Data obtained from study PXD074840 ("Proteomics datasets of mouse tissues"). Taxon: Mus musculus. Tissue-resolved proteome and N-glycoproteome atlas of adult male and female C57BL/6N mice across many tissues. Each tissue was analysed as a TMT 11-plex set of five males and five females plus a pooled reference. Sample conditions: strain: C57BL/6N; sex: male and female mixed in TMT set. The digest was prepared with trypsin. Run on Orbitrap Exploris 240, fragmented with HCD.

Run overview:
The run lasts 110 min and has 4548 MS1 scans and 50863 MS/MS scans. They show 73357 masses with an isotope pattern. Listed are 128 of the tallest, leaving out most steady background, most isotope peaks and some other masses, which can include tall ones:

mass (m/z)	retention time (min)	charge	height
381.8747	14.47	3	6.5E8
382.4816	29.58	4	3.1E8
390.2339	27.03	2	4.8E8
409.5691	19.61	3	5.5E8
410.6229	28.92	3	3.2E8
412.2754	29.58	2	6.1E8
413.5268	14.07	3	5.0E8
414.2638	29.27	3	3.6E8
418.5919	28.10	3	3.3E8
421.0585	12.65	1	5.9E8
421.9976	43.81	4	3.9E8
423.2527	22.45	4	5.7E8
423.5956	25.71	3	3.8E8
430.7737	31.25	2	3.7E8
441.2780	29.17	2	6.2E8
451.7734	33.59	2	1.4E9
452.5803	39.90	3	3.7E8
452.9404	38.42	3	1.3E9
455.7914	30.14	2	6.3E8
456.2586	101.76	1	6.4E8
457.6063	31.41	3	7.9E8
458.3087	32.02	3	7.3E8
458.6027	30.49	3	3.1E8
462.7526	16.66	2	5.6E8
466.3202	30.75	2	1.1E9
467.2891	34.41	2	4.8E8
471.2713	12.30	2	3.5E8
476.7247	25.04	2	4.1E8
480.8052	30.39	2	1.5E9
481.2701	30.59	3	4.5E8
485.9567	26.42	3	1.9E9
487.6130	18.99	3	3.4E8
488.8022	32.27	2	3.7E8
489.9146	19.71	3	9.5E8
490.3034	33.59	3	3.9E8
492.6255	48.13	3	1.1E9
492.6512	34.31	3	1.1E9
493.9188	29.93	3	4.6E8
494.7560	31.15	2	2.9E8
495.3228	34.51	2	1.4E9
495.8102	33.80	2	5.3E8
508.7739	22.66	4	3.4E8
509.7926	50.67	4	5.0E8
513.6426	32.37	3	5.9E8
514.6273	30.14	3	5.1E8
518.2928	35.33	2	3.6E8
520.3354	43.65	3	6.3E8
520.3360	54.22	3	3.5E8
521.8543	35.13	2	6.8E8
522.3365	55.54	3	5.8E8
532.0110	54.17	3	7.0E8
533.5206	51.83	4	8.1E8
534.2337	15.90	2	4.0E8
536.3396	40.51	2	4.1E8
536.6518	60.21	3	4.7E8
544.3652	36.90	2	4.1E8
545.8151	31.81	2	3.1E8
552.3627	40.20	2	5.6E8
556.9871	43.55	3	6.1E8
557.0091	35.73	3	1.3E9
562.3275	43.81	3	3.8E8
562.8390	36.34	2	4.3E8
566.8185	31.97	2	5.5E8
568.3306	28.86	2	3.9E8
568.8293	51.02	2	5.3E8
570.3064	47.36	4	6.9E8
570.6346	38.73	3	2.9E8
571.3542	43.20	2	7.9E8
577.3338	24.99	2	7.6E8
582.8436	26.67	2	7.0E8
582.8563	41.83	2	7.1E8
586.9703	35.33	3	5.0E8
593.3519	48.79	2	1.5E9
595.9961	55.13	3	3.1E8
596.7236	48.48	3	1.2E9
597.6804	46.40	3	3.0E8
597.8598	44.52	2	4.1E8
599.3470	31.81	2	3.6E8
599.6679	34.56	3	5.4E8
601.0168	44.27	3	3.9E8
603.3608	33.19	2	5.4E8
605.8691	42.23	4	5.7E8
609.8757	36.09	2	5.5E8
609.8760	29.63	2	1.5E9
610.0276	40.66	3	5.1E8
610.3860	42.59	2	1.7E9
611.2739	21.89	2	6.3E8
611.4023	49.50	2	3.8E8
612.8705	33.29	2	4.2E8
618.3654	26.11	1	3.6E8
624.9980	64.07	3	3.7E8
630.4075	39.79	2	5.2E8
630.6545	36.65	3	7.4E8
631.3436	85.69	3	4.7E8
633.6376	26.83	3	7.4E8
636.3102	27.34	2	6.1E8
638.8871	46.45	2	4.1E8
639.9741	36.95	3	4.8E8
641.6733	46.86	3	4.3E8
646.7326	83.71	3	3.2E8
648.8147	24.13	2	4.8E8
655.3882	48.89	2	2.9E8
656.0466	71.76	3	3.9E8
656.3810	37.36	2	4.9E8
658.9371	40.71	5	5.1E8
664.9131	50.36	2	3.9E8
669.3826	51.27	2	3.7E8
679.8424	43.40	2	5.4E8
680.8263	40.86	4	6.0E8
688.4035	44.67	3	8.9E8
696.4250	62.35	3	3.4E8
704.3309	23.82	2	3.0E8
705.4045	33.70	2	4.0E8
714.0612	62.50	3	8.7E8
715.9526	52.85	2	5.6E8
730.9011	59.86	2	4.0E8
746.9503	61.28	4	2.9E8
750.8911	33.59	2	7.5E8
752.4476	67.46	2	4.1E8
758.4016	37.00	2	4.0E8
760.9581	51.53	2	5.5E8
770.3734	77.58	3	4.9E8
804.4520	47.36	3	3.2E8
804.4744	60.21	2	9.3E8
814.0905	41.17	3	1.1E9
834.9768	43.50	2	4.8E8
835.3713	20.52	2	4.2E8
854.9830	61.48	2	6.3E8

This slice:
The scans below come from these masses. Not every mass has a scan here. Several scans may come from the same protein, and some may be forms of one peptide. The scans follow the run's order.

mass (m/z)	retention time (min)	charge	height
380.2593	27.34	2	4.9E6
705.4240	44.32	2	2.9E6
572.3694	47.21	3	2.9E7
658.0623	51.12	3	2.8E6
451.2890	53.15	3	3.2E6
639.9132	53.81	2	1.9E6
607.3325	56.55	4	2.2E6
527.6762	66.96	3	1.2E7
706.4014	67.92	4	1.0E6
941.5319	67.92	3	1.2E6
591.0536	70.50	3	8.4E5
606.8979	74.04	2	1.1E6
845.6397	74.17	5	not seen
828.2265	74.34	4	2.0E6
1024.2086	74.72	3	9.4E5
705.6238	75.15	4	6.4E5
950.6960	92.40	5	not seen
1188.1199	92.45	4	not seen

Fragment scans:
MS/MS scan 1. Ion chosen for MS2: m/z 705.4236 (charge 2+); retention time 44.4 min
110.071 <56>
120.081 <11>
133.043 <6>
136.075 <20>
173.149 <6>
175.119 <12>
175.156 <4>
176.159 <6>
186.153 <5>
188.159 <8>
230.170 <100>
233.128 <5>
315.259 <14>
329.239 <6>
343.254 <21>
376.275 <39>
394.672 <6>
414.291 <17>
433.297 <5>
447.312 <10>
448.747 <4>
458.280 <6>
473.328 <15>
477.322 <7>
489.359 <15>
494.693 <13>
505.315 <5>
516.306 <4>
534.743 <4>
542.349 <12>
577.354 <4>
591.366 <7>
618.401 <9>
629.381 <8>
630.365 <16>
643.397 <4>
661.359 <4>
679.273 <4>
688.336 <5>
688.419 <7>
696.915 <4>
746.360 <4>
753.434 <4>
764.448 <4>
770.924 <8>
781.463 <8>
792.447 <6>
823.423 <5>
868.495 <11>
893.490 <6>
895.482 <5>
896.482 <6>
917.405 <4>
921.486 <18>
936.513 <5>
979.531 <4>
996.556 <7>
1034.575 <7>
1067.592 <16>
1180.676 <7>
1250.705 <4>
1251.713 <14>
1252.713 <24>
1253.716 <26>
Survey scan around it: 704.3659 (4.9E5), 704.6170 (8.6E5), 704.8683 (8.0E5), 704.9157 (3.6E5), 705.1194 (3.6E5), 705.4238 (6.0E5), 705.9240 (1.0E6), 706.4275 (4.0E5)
Top candidate: (+229.16)-LAQSYELK(+229.16)
Est. probability: 99%
From: Plasminogen activator inhibitor 2, macrophage (Serpinb2, P12388)
Marked peaks: Y immonium = 136.075; whole tag = 230.170; a1 = 315.259; b1 = 343.254; y1 = 376.275; b2 = 414.291; y2 = 489.359; b3 = 542.349; y3 = 618.401; b4 = 629.381; p-NH3++ = 696.915; a5 = 764.448; y4 = 781.463; b5 = 792.447; y5 = 868.495; a6 = 893.490; b6 = 921.486; y6-NH3 = 979.531; y6 = 996.556; b7 = 1034.575; y7 = 1067.592

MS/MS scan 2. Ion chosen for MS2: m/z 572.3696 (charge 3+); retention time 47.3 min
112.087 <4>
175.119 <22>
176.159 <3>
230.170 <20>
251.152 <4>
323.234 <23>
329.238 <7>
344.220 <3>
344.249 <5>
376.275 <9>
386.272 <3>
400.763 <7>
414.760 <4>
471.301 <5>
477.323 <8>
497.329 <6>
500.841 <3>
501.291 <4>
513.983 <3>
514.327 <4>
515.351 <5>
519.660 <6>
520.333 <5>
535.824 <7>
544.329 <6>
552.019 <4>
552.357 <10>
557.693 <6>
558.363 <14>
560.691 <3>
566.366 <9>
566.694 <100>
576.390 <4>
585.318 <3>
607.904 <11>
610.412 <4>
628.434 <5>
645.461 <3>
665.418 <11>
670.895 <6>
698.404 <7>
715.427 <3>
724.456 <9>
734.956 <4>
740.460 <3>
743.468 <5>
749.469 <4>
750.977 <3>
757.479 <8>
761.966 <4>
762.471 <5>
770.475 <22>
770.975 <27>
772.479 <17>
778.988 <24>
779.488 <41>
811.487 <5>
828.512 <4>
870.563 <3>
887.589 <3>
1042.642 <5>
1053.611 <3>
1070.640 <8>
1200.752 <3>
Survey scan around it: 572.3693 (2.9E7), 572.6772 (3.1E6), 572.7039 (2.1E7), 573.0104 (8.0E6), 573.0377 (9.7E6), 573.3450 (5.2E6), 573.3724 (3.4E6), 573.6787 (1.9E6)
Top candidate: none found

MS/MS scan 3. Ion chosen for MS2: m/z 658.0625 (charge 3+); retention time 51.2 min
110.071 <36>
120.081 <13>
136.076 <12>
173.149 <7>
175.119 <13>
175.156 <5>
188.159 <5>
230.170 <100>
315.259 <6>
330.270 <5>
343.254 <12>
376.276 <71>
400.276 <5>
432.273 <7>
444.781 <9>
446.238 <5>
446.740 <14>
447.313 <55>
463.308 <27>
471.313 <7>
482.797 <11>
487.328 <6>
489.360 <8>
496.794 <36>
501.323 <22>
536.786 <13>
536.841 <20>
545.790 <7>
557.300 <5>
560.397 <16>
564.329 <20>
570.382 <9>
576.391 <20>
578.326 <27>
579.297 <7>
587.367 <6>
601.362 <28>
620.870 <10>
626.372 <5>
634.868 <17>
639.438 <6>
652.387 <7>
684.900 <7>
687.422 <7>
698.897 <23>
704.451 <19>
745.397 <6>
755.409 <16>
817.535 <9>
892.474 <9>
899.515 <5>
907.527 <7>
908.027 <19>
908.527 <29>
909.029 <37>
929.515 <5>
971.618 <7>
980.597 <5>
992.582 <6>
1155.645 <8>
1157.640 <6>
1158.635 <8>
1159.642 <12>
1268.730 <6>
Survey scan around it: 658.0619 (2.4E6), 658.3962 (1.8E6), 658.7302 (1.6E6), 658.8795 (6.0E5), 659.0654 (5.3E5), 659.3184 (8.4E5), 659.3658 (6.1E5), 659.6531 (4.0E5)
Top candidate: (+229.16)-FK(+229.16)EEYIQLSK(+229.16)
Est. probability: 99%
From: Plasminogen activator inhibitor 2, macrophage (Serpinb2, P12388)
Marked peaks: F immonium = 120.081; Y immonium = 136.076; whole tag = 230.170; y1 = 376.276; b3++ = 432.273; y2 = 463.308; b4++ = 496.794; y3 = 576.391; b5++ = 578.326; b6++ = 634.868; p-NH3+++ = 652.387; y4-NH3 = 687.422; b7++ = 698.897; y4 = 704.451; y5 = 817.535; y6 = 980.597; b4 = 992.582; b5 = 1155.645; b6 = 1268.730

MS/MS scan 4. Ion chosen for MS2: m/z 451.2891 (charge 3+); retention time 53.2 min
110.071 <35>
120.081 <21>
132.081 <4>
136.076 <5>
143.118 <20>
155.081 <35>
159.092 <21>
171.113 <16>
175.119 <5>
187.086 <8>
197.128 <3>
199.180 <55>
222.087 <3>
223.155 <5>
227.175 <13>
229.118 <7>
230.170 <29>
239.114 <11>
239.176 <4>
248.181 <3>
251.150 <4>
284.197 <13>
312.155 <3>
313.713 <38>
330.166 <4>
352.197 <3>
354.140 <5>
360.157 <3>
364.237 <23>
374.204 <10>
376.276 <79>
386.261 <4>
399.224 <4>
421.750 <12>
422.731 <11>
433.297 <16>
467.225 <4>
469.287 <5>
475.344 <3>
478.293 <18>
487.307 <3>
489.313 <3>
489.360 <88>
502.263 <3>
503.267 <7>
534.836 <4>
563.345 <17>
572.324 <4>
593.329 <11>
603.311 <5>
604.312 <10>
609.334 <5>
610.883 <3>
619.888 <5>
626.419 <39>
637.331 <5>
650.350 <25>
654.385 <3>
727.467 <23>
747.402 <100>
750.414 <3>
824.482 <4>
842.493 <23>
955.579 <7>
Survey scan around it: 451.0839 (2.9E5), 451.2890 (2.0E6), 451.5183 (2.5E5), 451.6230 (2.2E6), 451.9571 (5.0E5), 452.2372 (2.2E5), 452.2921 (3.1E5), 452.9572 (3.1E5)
Top candidate: ILGLLDTHLK(+229.16)
Est. probability: 99%
From: Elongation factor 1-gamma (Eef1g, Q9D8N0)
Marked peaks: H immonium = 110.071; int(LG-CO) = 143.118; int(LG) = 171.113; a2 = 199.180; int(HL-CO) = 223.155; b2 = 227.175; int(LD) = 229.118; whole tag = 230.170; int(TH) = 239.114; int(HL) = 251.150; b3 = 284.197; int(LDT-H2O) = 312.155; y3++ = 313.713; int(LDT) = 330.166; int(THL) = 352.197; int(DTH) = 354.140; y4++ = 364.237; y1 = 376.276; int(GLLD) = 399.224; y5++ = 421.750; int(LDTH) = 467.225; y6-H2O++ = 469.287; y6++ = 478.293; y2 = 489.360; y7++ = 534.836; y8++ = 563.345; y9-H2O++ = 610.883; y9++ = 619.888; y3 = 626.419; y4 = 727.467; y5-H2O = 824.482; y5 = 842.493; y6 = 955.579

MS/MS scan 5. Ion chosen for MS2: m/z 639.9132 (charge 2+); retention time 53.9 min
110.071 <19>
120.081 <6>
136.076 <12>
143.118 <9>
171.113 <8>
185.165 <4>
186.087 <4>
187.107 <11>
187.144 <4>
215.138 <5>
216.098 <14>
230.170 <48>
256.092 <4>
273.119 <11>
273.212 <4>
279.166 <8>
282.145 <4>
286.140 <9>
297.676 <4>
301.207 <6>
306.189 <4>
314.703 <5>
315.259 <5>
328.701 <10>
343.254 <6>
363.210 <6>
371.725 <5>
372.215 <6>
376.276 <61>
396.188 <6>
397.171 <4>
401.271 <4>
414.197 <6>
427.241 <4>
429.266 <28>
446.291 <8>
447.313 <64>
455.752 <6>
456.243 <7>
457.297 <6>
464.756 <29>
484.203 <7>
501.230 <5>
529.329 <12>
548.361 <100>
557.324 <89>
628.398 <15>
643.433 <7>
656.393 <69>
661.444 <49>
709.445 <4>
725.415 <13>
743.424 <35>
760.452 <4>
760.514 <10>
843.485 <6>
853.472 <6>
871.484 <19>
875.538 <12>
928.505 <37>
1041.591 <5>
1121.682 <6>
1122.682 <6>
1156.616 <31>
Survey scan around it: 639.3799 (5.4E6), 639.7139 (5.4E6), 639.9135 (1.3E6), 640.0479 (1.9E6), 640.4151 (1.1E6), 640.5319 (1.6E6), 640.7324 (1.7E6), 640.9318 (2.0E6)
Top candidate: (+229.16)-LNIGYIK(+229.16)
Est. probability: 90%
From: Plasminogen activator inhibitor 2, macrophage (Serpinb2, P12388)
Marked peaks: Y immonium = 136.076; whole tag = 230.170; a1 = 315.259; b1 = 343.254; y1 = 376.276; b2 = 457.297; y4 = 709.445
Likely interfering peptide: (+229.16)-AQQVSQGLDVLTAK(+229.16) (3+), giving b2 = 429.266; y2 = 447.313; y3 = 548.361; b3 = 557.324; b4 = 656.393; y4 = 661.444; b5 = 743.424; y5 = 760.514; b6 = 871.484; y6 = 875.538; b7 = 928.505; b8 = 1041.591; b9 = 1156.616

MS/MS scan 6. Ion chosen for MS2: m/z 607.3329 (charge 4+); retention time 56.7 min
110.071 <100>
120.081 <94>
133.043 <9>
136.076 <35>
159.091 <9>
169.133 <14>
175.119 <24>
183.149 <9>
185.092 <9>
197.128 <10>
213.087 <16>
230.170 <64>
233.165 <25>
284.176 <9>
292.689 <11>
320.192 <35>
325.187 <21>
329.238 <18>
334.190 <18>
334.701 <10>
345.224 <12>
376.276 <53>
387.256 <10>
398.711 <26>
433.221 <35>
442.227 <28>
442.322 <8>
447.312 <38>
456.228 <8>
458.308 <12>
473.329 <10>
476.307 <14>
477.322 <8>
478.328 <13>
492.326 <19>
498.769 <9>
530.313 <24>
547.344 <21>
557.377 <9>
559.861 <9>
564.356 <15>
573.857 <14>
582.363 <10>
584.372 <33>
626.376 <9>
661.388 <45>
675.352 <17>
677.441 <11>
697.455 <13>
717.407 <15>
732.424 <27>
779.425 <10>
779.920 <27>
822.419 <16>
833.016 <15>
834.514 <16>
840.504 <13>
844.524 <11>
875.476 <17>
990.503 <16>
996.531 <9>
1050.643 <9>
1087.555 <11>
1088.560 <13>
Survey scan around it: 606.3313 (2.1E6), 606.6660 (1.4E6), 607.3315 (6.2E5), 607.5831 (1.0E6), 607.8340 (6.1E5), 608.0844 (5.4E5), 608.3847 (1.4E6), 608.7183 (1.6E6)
Top candidate: (+229.16)-VNSHESIPVQMMFLHAK(+229.16)
Est. probability: 99%
From: Plasminogen activator inhibitor 2, macrophage (Serpinb2, P12388)
Marked peaks: H immonium = 110.071; F immonium = 120.081; int(PV-CO) = 169.133; int(PV) = 197.128; whole tag = 230.170; y3-NH3++ = 284.176; y3++ = 292.689; b4-H2O++ = 325.187; b1 = 329.238; b4++ = 334.190; y1 = 376.276; b5++ = 398.711; b6-H2O++ = 433.221; b6++ = 442.227; y2 = 447.312; int(PVQM) = 456.228; b7++ = 498.769; b3 = 530.313; y3 = 584.372; y4 = 697.455; y5 = 844.524; b15++ = 990.503; b7 = 996.531

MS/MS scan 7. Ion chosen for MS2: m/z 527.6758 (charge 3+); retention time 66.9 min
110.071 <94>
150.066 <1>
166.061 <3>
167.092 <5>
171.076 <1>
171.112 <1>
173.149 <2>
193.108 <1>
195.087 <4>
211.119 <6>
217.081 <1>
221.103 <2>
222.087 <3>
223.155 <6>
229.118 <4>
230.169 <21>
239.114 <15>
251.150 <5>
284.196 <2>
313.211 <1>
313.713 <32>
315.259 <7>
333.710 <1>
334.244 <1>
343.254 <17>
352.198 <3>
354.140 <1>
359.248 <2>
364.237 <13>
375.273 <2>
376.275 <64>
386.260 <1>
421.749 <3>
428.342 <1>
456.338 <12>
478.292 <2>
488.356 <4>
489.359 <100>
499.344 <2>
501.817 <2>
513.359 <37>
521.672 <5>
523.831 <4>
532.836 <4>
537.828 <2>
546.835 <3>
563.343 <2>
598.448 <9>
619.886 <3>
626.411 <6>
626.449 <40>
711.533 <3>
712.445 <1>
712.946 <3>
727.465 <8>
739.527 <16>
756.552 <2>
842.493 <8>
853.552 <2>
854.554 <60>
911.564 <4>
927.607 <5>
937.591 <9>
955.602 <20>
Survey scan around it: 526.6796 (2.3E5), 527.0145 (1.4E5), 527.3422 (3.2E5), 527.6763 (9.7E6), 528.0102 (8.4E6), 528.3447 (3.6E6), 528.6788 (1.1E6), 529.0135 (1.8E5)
Compared with scan 4, this peptide measures about 229.16 Da heavier. Shared peaks include scan 4's y3++, y4, y4++, y5, y5++, y6++, y8++ and y9++. Moved by the same mass: that scan's b2 to 456.338, b3 to 513.359.
Top candidate: (+229.16)-ILGLLDTHLK(+229.16)
Est. probability: 99%
From: Elongation factor 1-gamma (Eef1g, Q9D8N0)
Marked peaks: H immonium = 110.071; int(LG) = 171.112; int(TH-CO) = 211.119; int(DT) = 217.081; int(TH-H2O) = 221.103; int(HL-CO) = 223.155; int(LD) = 229.118; whole tag = 230.169; int(TH) = 239.114; int(HL) = 251.150; int(LGL) = 284.196; y3++ = 313.713; a1 = 315.259; b1 = 343.254; int(THL) = 352.198; int(DTH) = 354.140; y1-NH3 = 359.248; y4++ = 364.237; y1 = 376.275; y5++ = 421.749; a2 = 428.342; b2 = 456.338; y6++ = 478.292; y2 = 489.359; b3 = 513.359; p-H2O+++ = 521.672; b8-H2O++ = 537.828; b8++ = 546.835; y8++ = 563.343; a4 = 598.448; y9++ = 619.886; b4 = 626.449; a5 = 711.533; y4 = 727.465; b5 = 739.527; y5 = 842.493; b6 = 854.554; a7 = 927.607; b7-H2O = 937.591; b7 = 955.602

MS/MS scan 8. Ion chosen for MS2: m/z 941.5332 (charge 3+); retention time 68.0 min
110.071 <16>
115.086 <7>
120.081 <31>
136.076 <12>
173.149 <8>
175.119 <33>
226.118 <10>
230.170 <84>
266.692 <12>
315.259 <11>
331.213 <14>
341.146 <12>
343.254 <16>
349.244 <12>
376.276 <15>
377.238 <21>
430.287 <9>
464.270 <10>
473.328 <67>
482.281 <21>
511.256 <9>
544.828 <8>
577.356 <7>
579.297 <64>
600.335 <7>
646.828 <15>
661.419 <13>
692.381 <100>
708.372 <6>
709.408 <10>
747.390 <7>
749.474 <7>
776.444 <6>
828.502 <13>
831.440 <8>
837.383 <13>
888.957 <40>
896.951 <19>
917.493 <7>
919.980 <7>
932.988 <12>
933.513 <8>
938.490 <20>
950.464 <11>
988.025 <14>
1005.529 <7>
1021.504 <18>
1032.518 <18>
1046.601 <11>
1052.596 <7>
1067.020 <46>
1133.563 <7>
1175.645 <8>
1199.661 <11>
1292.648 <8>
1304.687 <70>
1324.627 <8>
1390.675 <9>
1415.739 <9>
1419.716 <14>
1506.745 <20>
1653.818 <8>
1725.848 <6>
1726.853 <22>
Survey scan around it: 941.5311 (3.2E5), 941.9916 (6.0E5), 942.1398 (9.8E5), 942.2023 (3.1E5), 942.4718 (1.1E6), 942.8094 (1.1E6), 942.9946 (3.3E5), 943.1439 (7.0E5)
Top candidate: (+229.16)-WISK(+229.16)DTLDEDDVVVYIPK(+229.16)
Est. probability: 98%
From: Plasminogen activator inhibitor 2, macrophage (Serpinb2, P12388)
Marked peaks: Y immonium = 136.076; whole tag = 230.170; y1 = 376.276; y2 = 473.328; b5++ = 544.828; b8++ = 709.408; y4 = 749.474; b10++ = 831.440; b11++ = 888.957; b12++ = 938.490; b13++ = 988.025
Likely interfering peptide: (+229.16)-ISFDPQDTFESEFYLDEK(+229.16)R (3+), giving y1 = 175.119; b2 = 430.287; b3 = 577.356; y3 = 661.419; b4 = 692.381; y4 = 776.444; b6 = 917.493; b7 = 1032.518; y6 = 1052.596; b8 = 1133.563; y7 = 1199.661; y9 = 1415.739

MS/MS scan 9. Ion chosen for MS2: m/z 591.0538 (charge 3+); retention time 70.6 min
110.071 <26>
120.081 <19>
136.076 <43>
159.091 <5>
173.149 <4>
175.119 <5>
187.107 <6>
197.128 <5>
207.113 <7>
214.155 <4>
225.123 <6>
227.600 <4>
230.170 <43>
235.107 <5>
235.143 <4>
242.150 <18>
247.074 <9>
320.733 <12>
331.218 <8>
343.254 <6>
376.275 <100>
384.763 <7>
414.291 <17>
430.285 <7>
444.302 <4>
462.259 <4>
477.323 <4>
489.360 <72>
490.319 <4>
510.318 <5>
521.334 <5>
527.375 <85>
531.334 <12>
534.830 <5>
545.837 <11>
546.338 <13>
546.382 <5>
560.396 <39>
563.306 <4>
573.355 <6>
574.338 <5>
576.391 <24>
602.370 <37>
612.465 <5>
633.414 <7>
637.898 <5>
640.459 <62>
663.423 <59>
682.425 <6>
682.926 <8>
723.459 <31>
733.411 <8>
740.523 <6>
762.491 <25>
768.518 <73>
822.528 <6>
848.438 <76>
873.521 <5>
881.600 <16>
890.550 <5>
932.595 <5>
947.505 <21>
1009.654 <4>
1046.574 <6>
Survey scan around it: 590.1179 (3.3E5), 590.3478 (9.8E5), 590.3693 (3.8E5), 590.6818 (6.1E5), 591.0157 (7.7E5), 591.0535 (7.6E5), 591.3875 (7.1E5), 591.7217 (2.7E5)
Top candidate: (+229.16)-LALIQLQVSSIK(+229.16)
Est. probability: 99%
From: Omega-amidase NIT2 (Nit2, Q9JHW2)
Marked peaks: int(VS) = 187.107; int(IQ-CO) = 214.155; whole tag = 230.170; int(IQ) = 242.150; b1 = 343.254; y1 = 376.275; b2 = 414.291; y2 = 489.360; b3 = 527.375; y3 = 576.391; a4 = 612.465; b4 = 640.459; y4 = 663.423; a5 = 740.523; y5 = 762.491; b5 = 768.518; y6-NH3 = 873.521; b6 = 881.600; y6 = 890.550; b7 = 1009.654
Likely interfering peptide: (+229.16)-TVTAMDVVYALK(+229.16) (3+), giving b2 = 430.285; b3 = 531.334; y3 = 560.396; b4 = 602.370; y4 = 723.459; b5 = 733.411; y5 = 822.528; b6 = 848.438; b7 = 947.505; b8 = 1046.574

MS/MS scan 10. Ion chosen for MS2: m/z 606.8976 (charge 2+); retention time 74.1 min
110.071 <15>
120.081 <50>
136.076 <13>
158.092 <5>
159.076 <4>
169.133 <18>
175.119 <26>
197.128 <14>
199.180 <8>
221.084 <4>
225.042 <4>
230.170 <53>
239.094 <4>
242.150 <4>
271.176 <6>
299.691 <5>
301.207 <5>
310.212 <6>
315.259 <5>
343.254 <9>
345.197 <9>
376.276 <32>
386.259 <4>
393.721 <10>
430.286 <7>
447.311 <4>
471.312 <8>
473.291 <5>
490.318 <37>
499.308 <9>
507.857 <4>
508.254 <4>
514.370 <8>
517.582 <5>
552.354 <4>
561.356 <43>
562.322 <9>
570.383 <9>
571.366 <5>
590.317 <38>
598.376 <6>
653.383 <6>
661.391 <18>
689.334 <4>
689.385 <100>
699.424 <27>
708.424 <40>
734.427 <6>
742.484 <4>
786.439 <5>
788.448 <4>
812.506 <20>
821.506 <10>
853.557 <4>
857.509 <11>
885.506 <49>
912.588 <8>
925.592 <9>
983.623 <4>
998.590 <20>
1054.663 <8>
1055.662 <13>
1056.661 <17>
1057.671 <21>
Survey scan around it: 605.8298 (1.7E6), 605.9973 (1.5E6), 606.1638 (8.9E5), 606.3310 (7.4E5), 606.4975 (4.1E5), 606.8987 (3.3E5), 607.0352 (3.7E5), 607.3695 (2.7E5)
Top candidate: (+229.16)-AGLVELLLR
Est. probability: 99%
From: Beta-2-syntrophin (Sntb2, Q61235)
Marked peaks: y1-NH3 = 158.092; y1 = 175.119; whole tag = 230.170; y2-NH3 = 271.176; b1 = 301.207; b3 = 471.312; y4 = 514.370; b4 = 570.383; b5 = 699.424; y6 = 742.484; b6 = 812.506; y8 = 912.588; b7 = 925.592

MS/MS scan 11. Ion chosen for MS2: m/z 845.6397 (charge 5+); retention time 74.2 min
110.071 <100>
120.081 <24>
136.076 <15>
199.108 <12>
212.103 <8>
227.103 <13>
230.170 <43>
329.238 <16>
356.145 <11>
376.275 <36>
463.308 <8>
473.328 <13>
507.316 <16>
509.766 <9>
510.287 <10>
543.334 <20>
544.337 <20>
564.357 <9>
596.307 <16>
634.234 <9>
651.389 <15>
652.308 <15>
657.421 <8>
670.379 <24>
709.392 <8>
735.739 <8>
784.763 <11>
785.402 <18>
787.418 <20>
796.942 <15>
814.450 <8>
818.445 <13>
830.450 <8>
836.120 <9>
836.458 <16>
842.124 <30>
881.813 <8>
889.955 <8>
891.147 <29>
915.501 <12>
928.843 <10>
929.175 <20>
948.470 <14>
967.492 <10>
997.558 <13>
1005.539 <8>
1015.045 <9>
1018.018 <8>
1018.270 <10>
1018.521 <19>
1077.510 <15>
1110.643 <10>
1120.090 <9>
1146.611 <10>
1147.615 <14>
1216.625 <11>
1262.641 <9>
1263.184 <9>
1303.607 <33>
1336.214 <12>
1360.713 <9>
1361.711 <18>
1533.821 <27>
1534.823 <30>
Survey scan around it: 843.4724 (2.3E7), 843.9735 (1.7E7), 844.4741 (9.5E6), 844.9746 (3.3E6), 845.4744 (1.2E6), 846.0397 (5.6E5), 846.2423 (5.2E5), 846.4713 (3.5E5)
Top candidate: (+229.16)-MADK(+229.16)DGDLIATK(+229.16)EEFTAFLHPEEYDYMK(+229.16)
Est. probability: 99%
From: Calumenin (Calu, O35887)
Marked peaks: H immonium = 110.071; F immonium = 120.081; Y immonium = 136.076; int(PE-CO) = 199.108; int(PE) = 227.103; whole tag = 230.170; int(PEE) = 356.145; y1 = 376.275; y2 = 507.316; b5++ = 510.287; b7++ = 596.307; int(PEEYD) = 634.234; y8++ = 652.308; y3 = 670.379; b9++ = 709.392; b14+++ = 735.739; b15+++ = 784.763; y4 = 785.402; b16+++ = 818.445; b17+++ = 842.124; b18+++ = 891.147; b19+++ = 928.843; b19+++ iso1 = 929.175; y5 = 948.470; y6 = 1077.510; y8 = 1303.607; b18++ = 1336.214

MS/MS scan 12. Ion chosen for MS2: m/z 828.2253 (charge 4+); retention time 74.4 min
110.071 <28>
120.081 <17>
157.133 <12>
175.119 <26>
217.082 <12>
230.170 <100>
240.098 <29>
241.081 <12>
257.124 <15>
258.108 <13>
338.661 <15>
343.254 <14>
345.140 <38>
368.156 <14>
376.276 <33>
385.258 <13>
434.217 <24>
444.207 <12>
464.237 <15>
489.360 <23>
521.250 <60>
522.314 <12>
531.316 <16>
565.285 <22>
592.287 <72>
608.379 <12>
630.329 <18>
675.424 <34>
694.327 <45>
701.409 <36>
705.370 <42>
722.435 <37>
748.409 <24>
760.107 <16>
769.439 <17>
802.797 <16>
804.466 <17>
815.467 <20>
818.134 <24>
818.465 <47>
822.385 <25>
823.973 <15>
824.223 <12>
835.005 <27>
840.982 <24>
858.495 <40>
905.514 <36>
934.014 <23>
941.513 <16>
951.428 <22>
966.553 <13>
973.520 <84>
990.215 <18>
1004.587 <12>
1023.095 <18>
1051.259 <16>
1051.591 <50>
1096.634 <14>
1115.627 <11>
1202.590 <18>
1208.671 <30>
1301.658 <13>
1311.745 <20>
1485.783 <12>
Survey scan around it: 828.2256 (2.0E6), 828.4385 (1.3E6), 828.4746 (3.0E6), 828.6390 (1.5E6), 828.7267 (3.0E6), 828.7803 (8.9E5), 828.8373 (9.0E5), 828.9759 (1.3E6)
Top candidate: (+229.16)-LGMIVDK(+229.16)IDADK(+229.16)DGFVTEGELK(+229.16)
Est. probability: 99%
From: a variant or close relative of Calumenin (Calu, O35887)
Marked peaks: F immonium = 120.081; whole tag = 230.170; b1 = 343.254; y1 = 376.276; y2 = 489.360; b3 = 531.316; b7++ = 608.379; y4 = 675.424; b13+++ = 701.409; b9++ = 722.435; b15+++ = 769.439; y5 = 804.466; b11++ = 815.467; y16+++ = 818.134; y16+++ iso1 = 818.465; p-NH3++++ = 823.973; p-NH3++++ iso1 = 824.223; y11++ = 840.982; b6 = 858.495; y6 = 905.514; y13++ = 934.014; y7 = 1004.587; y9 = 1208.671

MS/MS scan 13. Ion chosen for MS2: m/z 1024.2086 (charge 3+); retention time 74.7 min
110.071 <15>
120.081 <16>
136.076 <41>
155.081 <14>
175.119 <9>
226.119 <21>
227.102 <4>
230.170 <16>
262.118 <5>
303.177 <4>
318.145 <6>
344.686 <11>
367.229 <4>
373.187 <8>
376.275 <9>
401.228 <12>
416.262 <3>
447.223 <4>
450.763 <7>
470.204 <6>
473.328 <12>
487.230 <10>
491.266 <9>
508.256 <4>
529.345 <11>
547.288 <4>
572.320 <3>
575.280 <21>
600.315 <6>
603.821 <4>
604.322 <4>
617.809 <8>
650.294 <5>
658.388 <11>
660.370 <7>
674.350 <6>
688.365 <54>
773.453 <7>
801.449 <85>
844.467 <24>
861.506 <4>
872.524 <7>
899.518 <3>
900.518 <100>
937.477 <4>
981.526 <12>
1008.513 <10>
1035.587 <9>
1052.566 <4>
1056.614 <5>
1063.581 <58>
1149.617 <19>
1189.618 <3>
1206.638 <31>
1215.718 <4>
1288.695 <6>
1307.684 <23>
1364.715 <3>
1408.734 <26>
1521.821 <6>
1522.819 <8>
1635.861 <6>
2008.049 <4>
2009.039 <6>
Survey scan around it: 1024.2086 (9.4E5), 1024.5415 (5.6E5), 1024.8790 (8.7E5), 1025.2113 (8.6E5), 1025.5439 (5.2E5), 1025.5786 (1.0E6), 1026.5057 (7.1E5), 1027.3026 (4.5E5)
Top candidate: (+229.16)-GC(+57.02)QLLVYPGAFNLTTGPAHWELLQR
Est. probability: 99%
From: Omega-amidase NIT2 (Nit2, Q9JHW2)
Marked peaks: H immonium = 110.071; F immonium = 120.081; Y immonium = 136.076; int(PG) = 155.081; y1 = 175.119; int(PGA) = 226.119; whole tag = 230.170; int(FN) = 262.118; y2 = 303.177; int(YPG) = 318.145; int(PGAF) = 373.187; y3 = 416.262; b2 = 447.223; int(PGAFN) = 487.230; y7++ = 491.266; y4 = 529.345; a3 = 547.288; b3 = 575.280; int(PGAFNL) = 600.315; y10++ = 603.821; y10++ iso1 = 604.322; y5 = 658.388; a4 = 660.370; b4 = 688.365; a5 = 773.453; b5 = 801.449; y6 = 844.467; a6 = 872.524; b6 = 900.518; y7 = 981.526; a7 = 1035.587; y8 = 1052.566; b7 = 1063.581; y9 = 1149.617; y10-NH3 = 1189.618; y10 = 1206.638; b10 = 1288.695; y11 = 1307.684; y12 = 1408.734; y13 = 1521.821; y13 iso1 = 1522.819; y14 = 1635.861; y18 = 2008.049; y18 iso1 = 2009.039

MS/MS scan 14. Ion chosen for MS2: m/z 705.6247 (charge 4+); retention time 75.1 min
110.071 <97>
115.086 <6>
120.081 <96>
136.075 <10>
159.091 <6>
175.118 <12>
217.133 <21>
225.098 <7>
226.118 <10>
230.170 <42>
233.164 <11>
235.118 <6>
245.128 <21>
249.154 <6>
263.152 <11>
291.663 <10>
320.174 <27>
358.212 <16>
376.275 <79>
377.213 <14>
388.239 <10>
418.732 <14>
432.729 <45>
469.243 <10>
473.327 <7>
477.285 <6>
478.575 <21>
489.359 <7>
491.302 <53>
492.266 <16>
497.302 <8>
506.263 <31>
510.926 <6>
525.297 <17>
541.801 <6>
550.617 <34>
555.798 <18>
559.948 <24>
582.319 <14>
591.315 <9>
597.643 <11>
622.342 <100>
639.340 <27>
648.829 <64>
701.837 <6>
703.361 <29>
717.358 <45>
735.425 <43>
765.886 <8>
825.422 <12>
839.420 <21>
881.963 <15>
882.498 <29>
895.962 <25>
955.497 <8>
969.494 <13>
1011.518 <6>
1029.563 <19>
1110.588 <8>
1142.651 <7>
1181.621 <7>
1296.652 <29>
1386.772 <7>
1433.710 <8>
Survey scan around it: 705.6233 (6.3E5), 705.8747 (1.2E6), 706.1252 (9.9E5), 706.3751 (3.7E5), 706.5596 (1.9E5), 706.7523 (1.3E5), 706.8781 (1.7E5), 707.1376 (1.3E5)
Top candidate: (+229.16)-TGHGGPQFVADHPFLFFIMDK(+229.16)
Est. probability: 99%
From: Plasminogen activator inhibitor 2, macrophage (Serpinb2, P12388)
Marked peaks: H immonium = 110.071; F immonium = 120.081; int(PF-CO) = 217.133; int(PQ) = 226.118; whole tag = 230.170; int(HP) = 235.118; int(PF) = 245.128; b3++ = 263.152; b4++ = 291.663; b5++ = 320.174; int(PFL) = 358.212; y1 = 376.275; b2 = 388.239; b7++ = 432.729; b12+++ = 478.575; y2 = 491.302; a3 = 497.302; b8++ = 506.263; b13+++ = 510.926; b3 = 525.297; b9++ = 555.798; b14+++ = 559.948; b4 = 582.319; b10++ = 591.315; b15+++ = 597.643; y3 = 622.342; b5 = 639.340; b11++ = 648.829; b12++ = 717.358; y4 = 735.425; b13++ = 765.886; b14++ = 839.420; y5 = 882.498; b15++ = 895.962; b16++ = 969.494; b8 = 1011.518; y6 = 1029.563; b9 = 1110.588; y7 = 1142.651; b10 = 1181.621; b11 = 1296.652; y9 = 1386.772; b12 = 1433.710

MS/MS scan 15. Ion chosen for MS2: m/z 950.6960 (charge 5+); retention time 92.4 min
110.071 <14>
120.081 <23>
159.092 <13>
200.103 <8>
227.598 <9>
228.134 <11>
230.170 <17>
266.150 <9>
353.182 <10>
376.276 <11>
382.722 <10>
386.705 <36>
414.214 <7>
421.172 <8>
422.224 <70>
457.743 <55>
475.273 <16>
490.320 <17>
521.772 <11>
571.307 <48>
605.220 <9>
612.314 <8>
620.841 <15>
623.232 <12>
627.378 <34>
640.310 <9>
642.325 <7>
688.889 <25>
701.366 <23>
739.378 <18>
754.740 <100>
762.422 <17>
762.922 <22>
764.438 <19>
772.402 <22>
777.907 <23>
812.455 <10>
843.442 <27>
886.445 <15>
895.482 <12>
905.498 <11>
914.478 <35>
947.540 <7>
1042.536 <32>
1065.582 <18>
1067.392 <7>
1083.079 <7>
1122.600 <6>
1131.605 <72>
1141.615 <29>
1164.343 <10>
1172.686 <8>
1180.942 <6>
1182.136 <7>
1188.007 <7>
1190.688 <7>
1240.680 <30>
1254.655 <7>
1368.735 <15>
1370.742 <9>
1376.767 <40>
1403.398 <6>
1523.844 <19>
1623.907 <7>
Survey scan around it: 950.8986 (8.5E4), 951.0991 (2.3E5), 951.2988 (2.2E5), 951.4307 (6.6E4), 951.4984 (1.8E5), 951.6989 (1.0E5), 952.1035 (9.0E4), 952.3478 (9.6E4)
Top candidate: (+229.16)-GSTPEAAAQVVQWVSFADSDIVPPASTWVFPTLGIMHHNK(+229.16)
Est. probability: 90%
From: Elongation factor 1-gamma (Eef1g, Q9D8N0)
Marked peaks: H immonium = 110.071; F immonium = 120.081; W immonium = 159.092; int(AQ) = 200.103; int(QV) = 228.134; whole tag = 230.170; int(PPA) = 266.150; int(PPAS) = 353.182; y1 = 376.276; y4++ = 382.722; int(VQW) = 414.214; int(SFAD) = 421.172; b3 = 475.273; y2 = 490.320; y3 = 627.378; int(PPASTW) = 640.310; int(PASTWV) = 642.325; y10++ = 688.889; b5 = 701.366; y18+++ = 754.740; y11++ = 762.422; y11++ iso1 = 762.922; y4 = 764.438; b6 = 772.402; b7 = 843.442; y5 = 895.482; b8 = 914.478; b9 = 1042.536; y7 = 1065.582; y17++ = 1083.079; y18-H2O++ = 1122.600; y18++ = 1131.605; b10 = 1141.615; b11 = 1240.680; b12 = 1368.735; y10 = 1376.767; y11 = 1523.844

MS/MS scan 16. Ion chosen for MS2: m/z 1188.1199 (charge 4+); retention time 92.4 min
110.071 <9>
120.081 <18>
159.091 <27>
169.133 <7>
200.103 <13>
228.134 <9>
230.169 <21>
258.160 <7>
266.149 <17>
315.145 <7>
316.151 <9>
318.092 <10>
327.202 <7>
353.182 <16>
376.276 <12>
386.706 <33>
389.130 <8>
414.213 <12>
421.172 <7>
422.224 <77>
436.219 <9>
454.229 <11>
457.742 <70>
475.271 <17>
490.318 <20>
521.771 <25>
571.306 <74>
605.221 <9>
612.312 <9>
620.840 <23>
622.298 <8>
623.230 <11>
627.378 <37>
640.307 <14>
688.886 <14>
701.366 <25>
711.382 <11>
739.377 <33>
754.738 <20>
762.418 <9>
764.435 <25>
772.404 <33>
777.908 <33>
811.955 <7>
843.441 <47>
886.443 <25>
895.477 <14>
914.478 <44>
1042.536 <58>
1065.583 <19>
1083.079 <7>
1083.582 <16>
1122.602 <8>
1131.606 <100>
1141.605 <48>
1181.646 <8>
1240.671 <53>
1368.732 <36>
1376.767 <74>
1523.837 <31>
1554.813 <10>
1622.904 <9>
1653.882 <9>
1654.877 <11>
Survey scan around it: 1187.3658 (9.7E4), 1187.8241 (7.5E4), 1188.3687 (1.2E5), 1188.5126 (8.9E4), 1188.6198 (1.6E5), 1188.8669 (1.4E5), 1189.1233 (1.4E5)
Same neutral mass as scan 15, at another charge and at about the same time. The peaks in common include scan 15's y7, y10, y10++, y11, y11++, y17++, y18++ and y18+++.
Top candidate: (+229.16)-GSTPEAAAQVVQWVSFADSDIVPPASTWVFPTLGIMHHNK(+229.16)
Est. probability: 99%
From: Elongation factor 1-gamma (Eef1g, Q9D8N0)
Marked peaks: H immonium = 110.071; F immonium = 120.081; W immonium = 159.091; int(AQ) = 200.103; int(QV) = 228.134; whole tag = 230.169; int(PPA) = 266.149; int(QW) = 315.145; int(SDI) = 316.151; int(DSD) = 318.092; int(QVV) = 327.202; int(PPAS) = 353.182; y1 = 376.276; int(ADSD) = 389.130; int(VQW) = 414.213; int(SFAD) = 421.172; int(PPAST) = 454.229; b3 = 475.271; y2 = 490.318; y3 = 627.378; int(PPASTW) = 640.307; y10++ = 688.886; b5 = 701.366; y18+++ = 754.738; y11++ = 762.418; y4 = 764.435; b6 = 772.404; y12++ = 811.955; b7 = 843.441; y5 = 895.477; b8 = 914.478; b9 = 1042.536; y7 = 1065.583; y17++ = 1083.079; y17++ iso1 = 1083.582; y18-H2O++ = 1122.602; y18++ = 1131.606; b10 = 1141.605; b11 = 1240.671; b12 = 1368.732; y10 = 1376.767; y11 = 1523.837; b13 = 1554.813; y12 = 1622.904; b14 = 1653.882; b14 iso1 = 1654.877

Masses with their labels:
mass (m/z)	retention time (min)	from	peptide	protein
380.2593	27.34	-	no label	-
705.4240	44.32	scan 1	(+229.16)-LAQSYELK(+229.16)	Serpinb2
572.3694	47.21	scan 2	no label	-
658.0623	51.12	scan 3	(+229.16)-FK(+229.16)EEYIQLSK(+229.16)	Serpinb2
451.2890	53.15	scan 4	ILGLLDTHLK(+229.16)	Eef1g
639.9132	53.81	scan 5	(+229.16)-LNIGYIK(+229.16)	Serpinb2
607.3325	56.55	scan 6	(+229.16)-VNSHESIPVQMMFLHAK(+229.16)	Serpinb2
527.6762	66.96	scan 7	(+229.16)-ILGLLDTHLK(+229.16)	Eef1g
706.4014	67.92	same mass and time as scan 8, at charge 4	(+229.16)-WISK(+229.16)DTLDEDDVVVYIPK(+229.16)	Serpinb2
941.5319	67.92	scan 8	(+229.16)-WISK(+229.16)DTLDEDDVVVYIPK(+229.16)	Serpinb2
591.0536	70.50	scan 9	(+229.16)-LALIQLQVSSIK(+229.16)	Nit2
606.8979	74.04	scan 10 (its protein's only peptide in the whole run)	(+229.16)-AGLVELLLR	Sntb2 (rests on one peptide)
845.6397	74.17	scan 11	(+229.16)-MADK(+229.16)DGDLIATK(+229.16)EEFTAFLHPEEYDYMK(+229.16)	Calu
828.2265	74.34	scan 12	(+229.16)-LGMIVDK(+229.16)IDADK(+229.16)DGFVTEGELK(+229.16)	a variant or close relative of Calu
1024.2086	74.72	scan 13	(+229.16)-GC(+57.02)QLLVYPGAFNLTTGPAHWELLQR	Nit2
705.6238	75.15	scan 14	(+229.16)-TGHGGPQFVADHPFLFFIMDK(+229.16)	Serpinb2
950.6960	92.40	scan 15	(+229.16)-GSTPEAAAQVVQWVSFADSDIVPPASTWVFPTLGIMHHNK(+229.16)	Eef1g
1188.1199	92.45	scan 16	(+229.16)-GSTPEAAAQVVQWVSFADSDIVPPASTWVFPTLGIMHHNK(+229.16)	Eef1g

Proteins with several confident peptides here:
- Scans 1, 3, 5, 6, 8 and 14: 6 peptides of Plasminogen activator inhibitor 2, macrophage (Serpinb2, P12388). These scans cover residues 137-146, 224-247, 294-311, 314-321 and 381-401 of its 415 residues.
- Scans 4, 7, 15 and 16: 2 peptides of Elongation factor 1-gamma (Eef1g, Q9D8N0). These scans cover residues 86-125 and 138-147 of its 437 residues.
- Scans 9 and 13: 2 peptides of Omega-amidase NIT2 (Nit2, Q9JHW2). These scans cover residues 6-17 and 169-193 of its 276 residues.
- Scans 11 and 12: 2 peptides of Calumenin (Calu, O35887) or of its close relatives.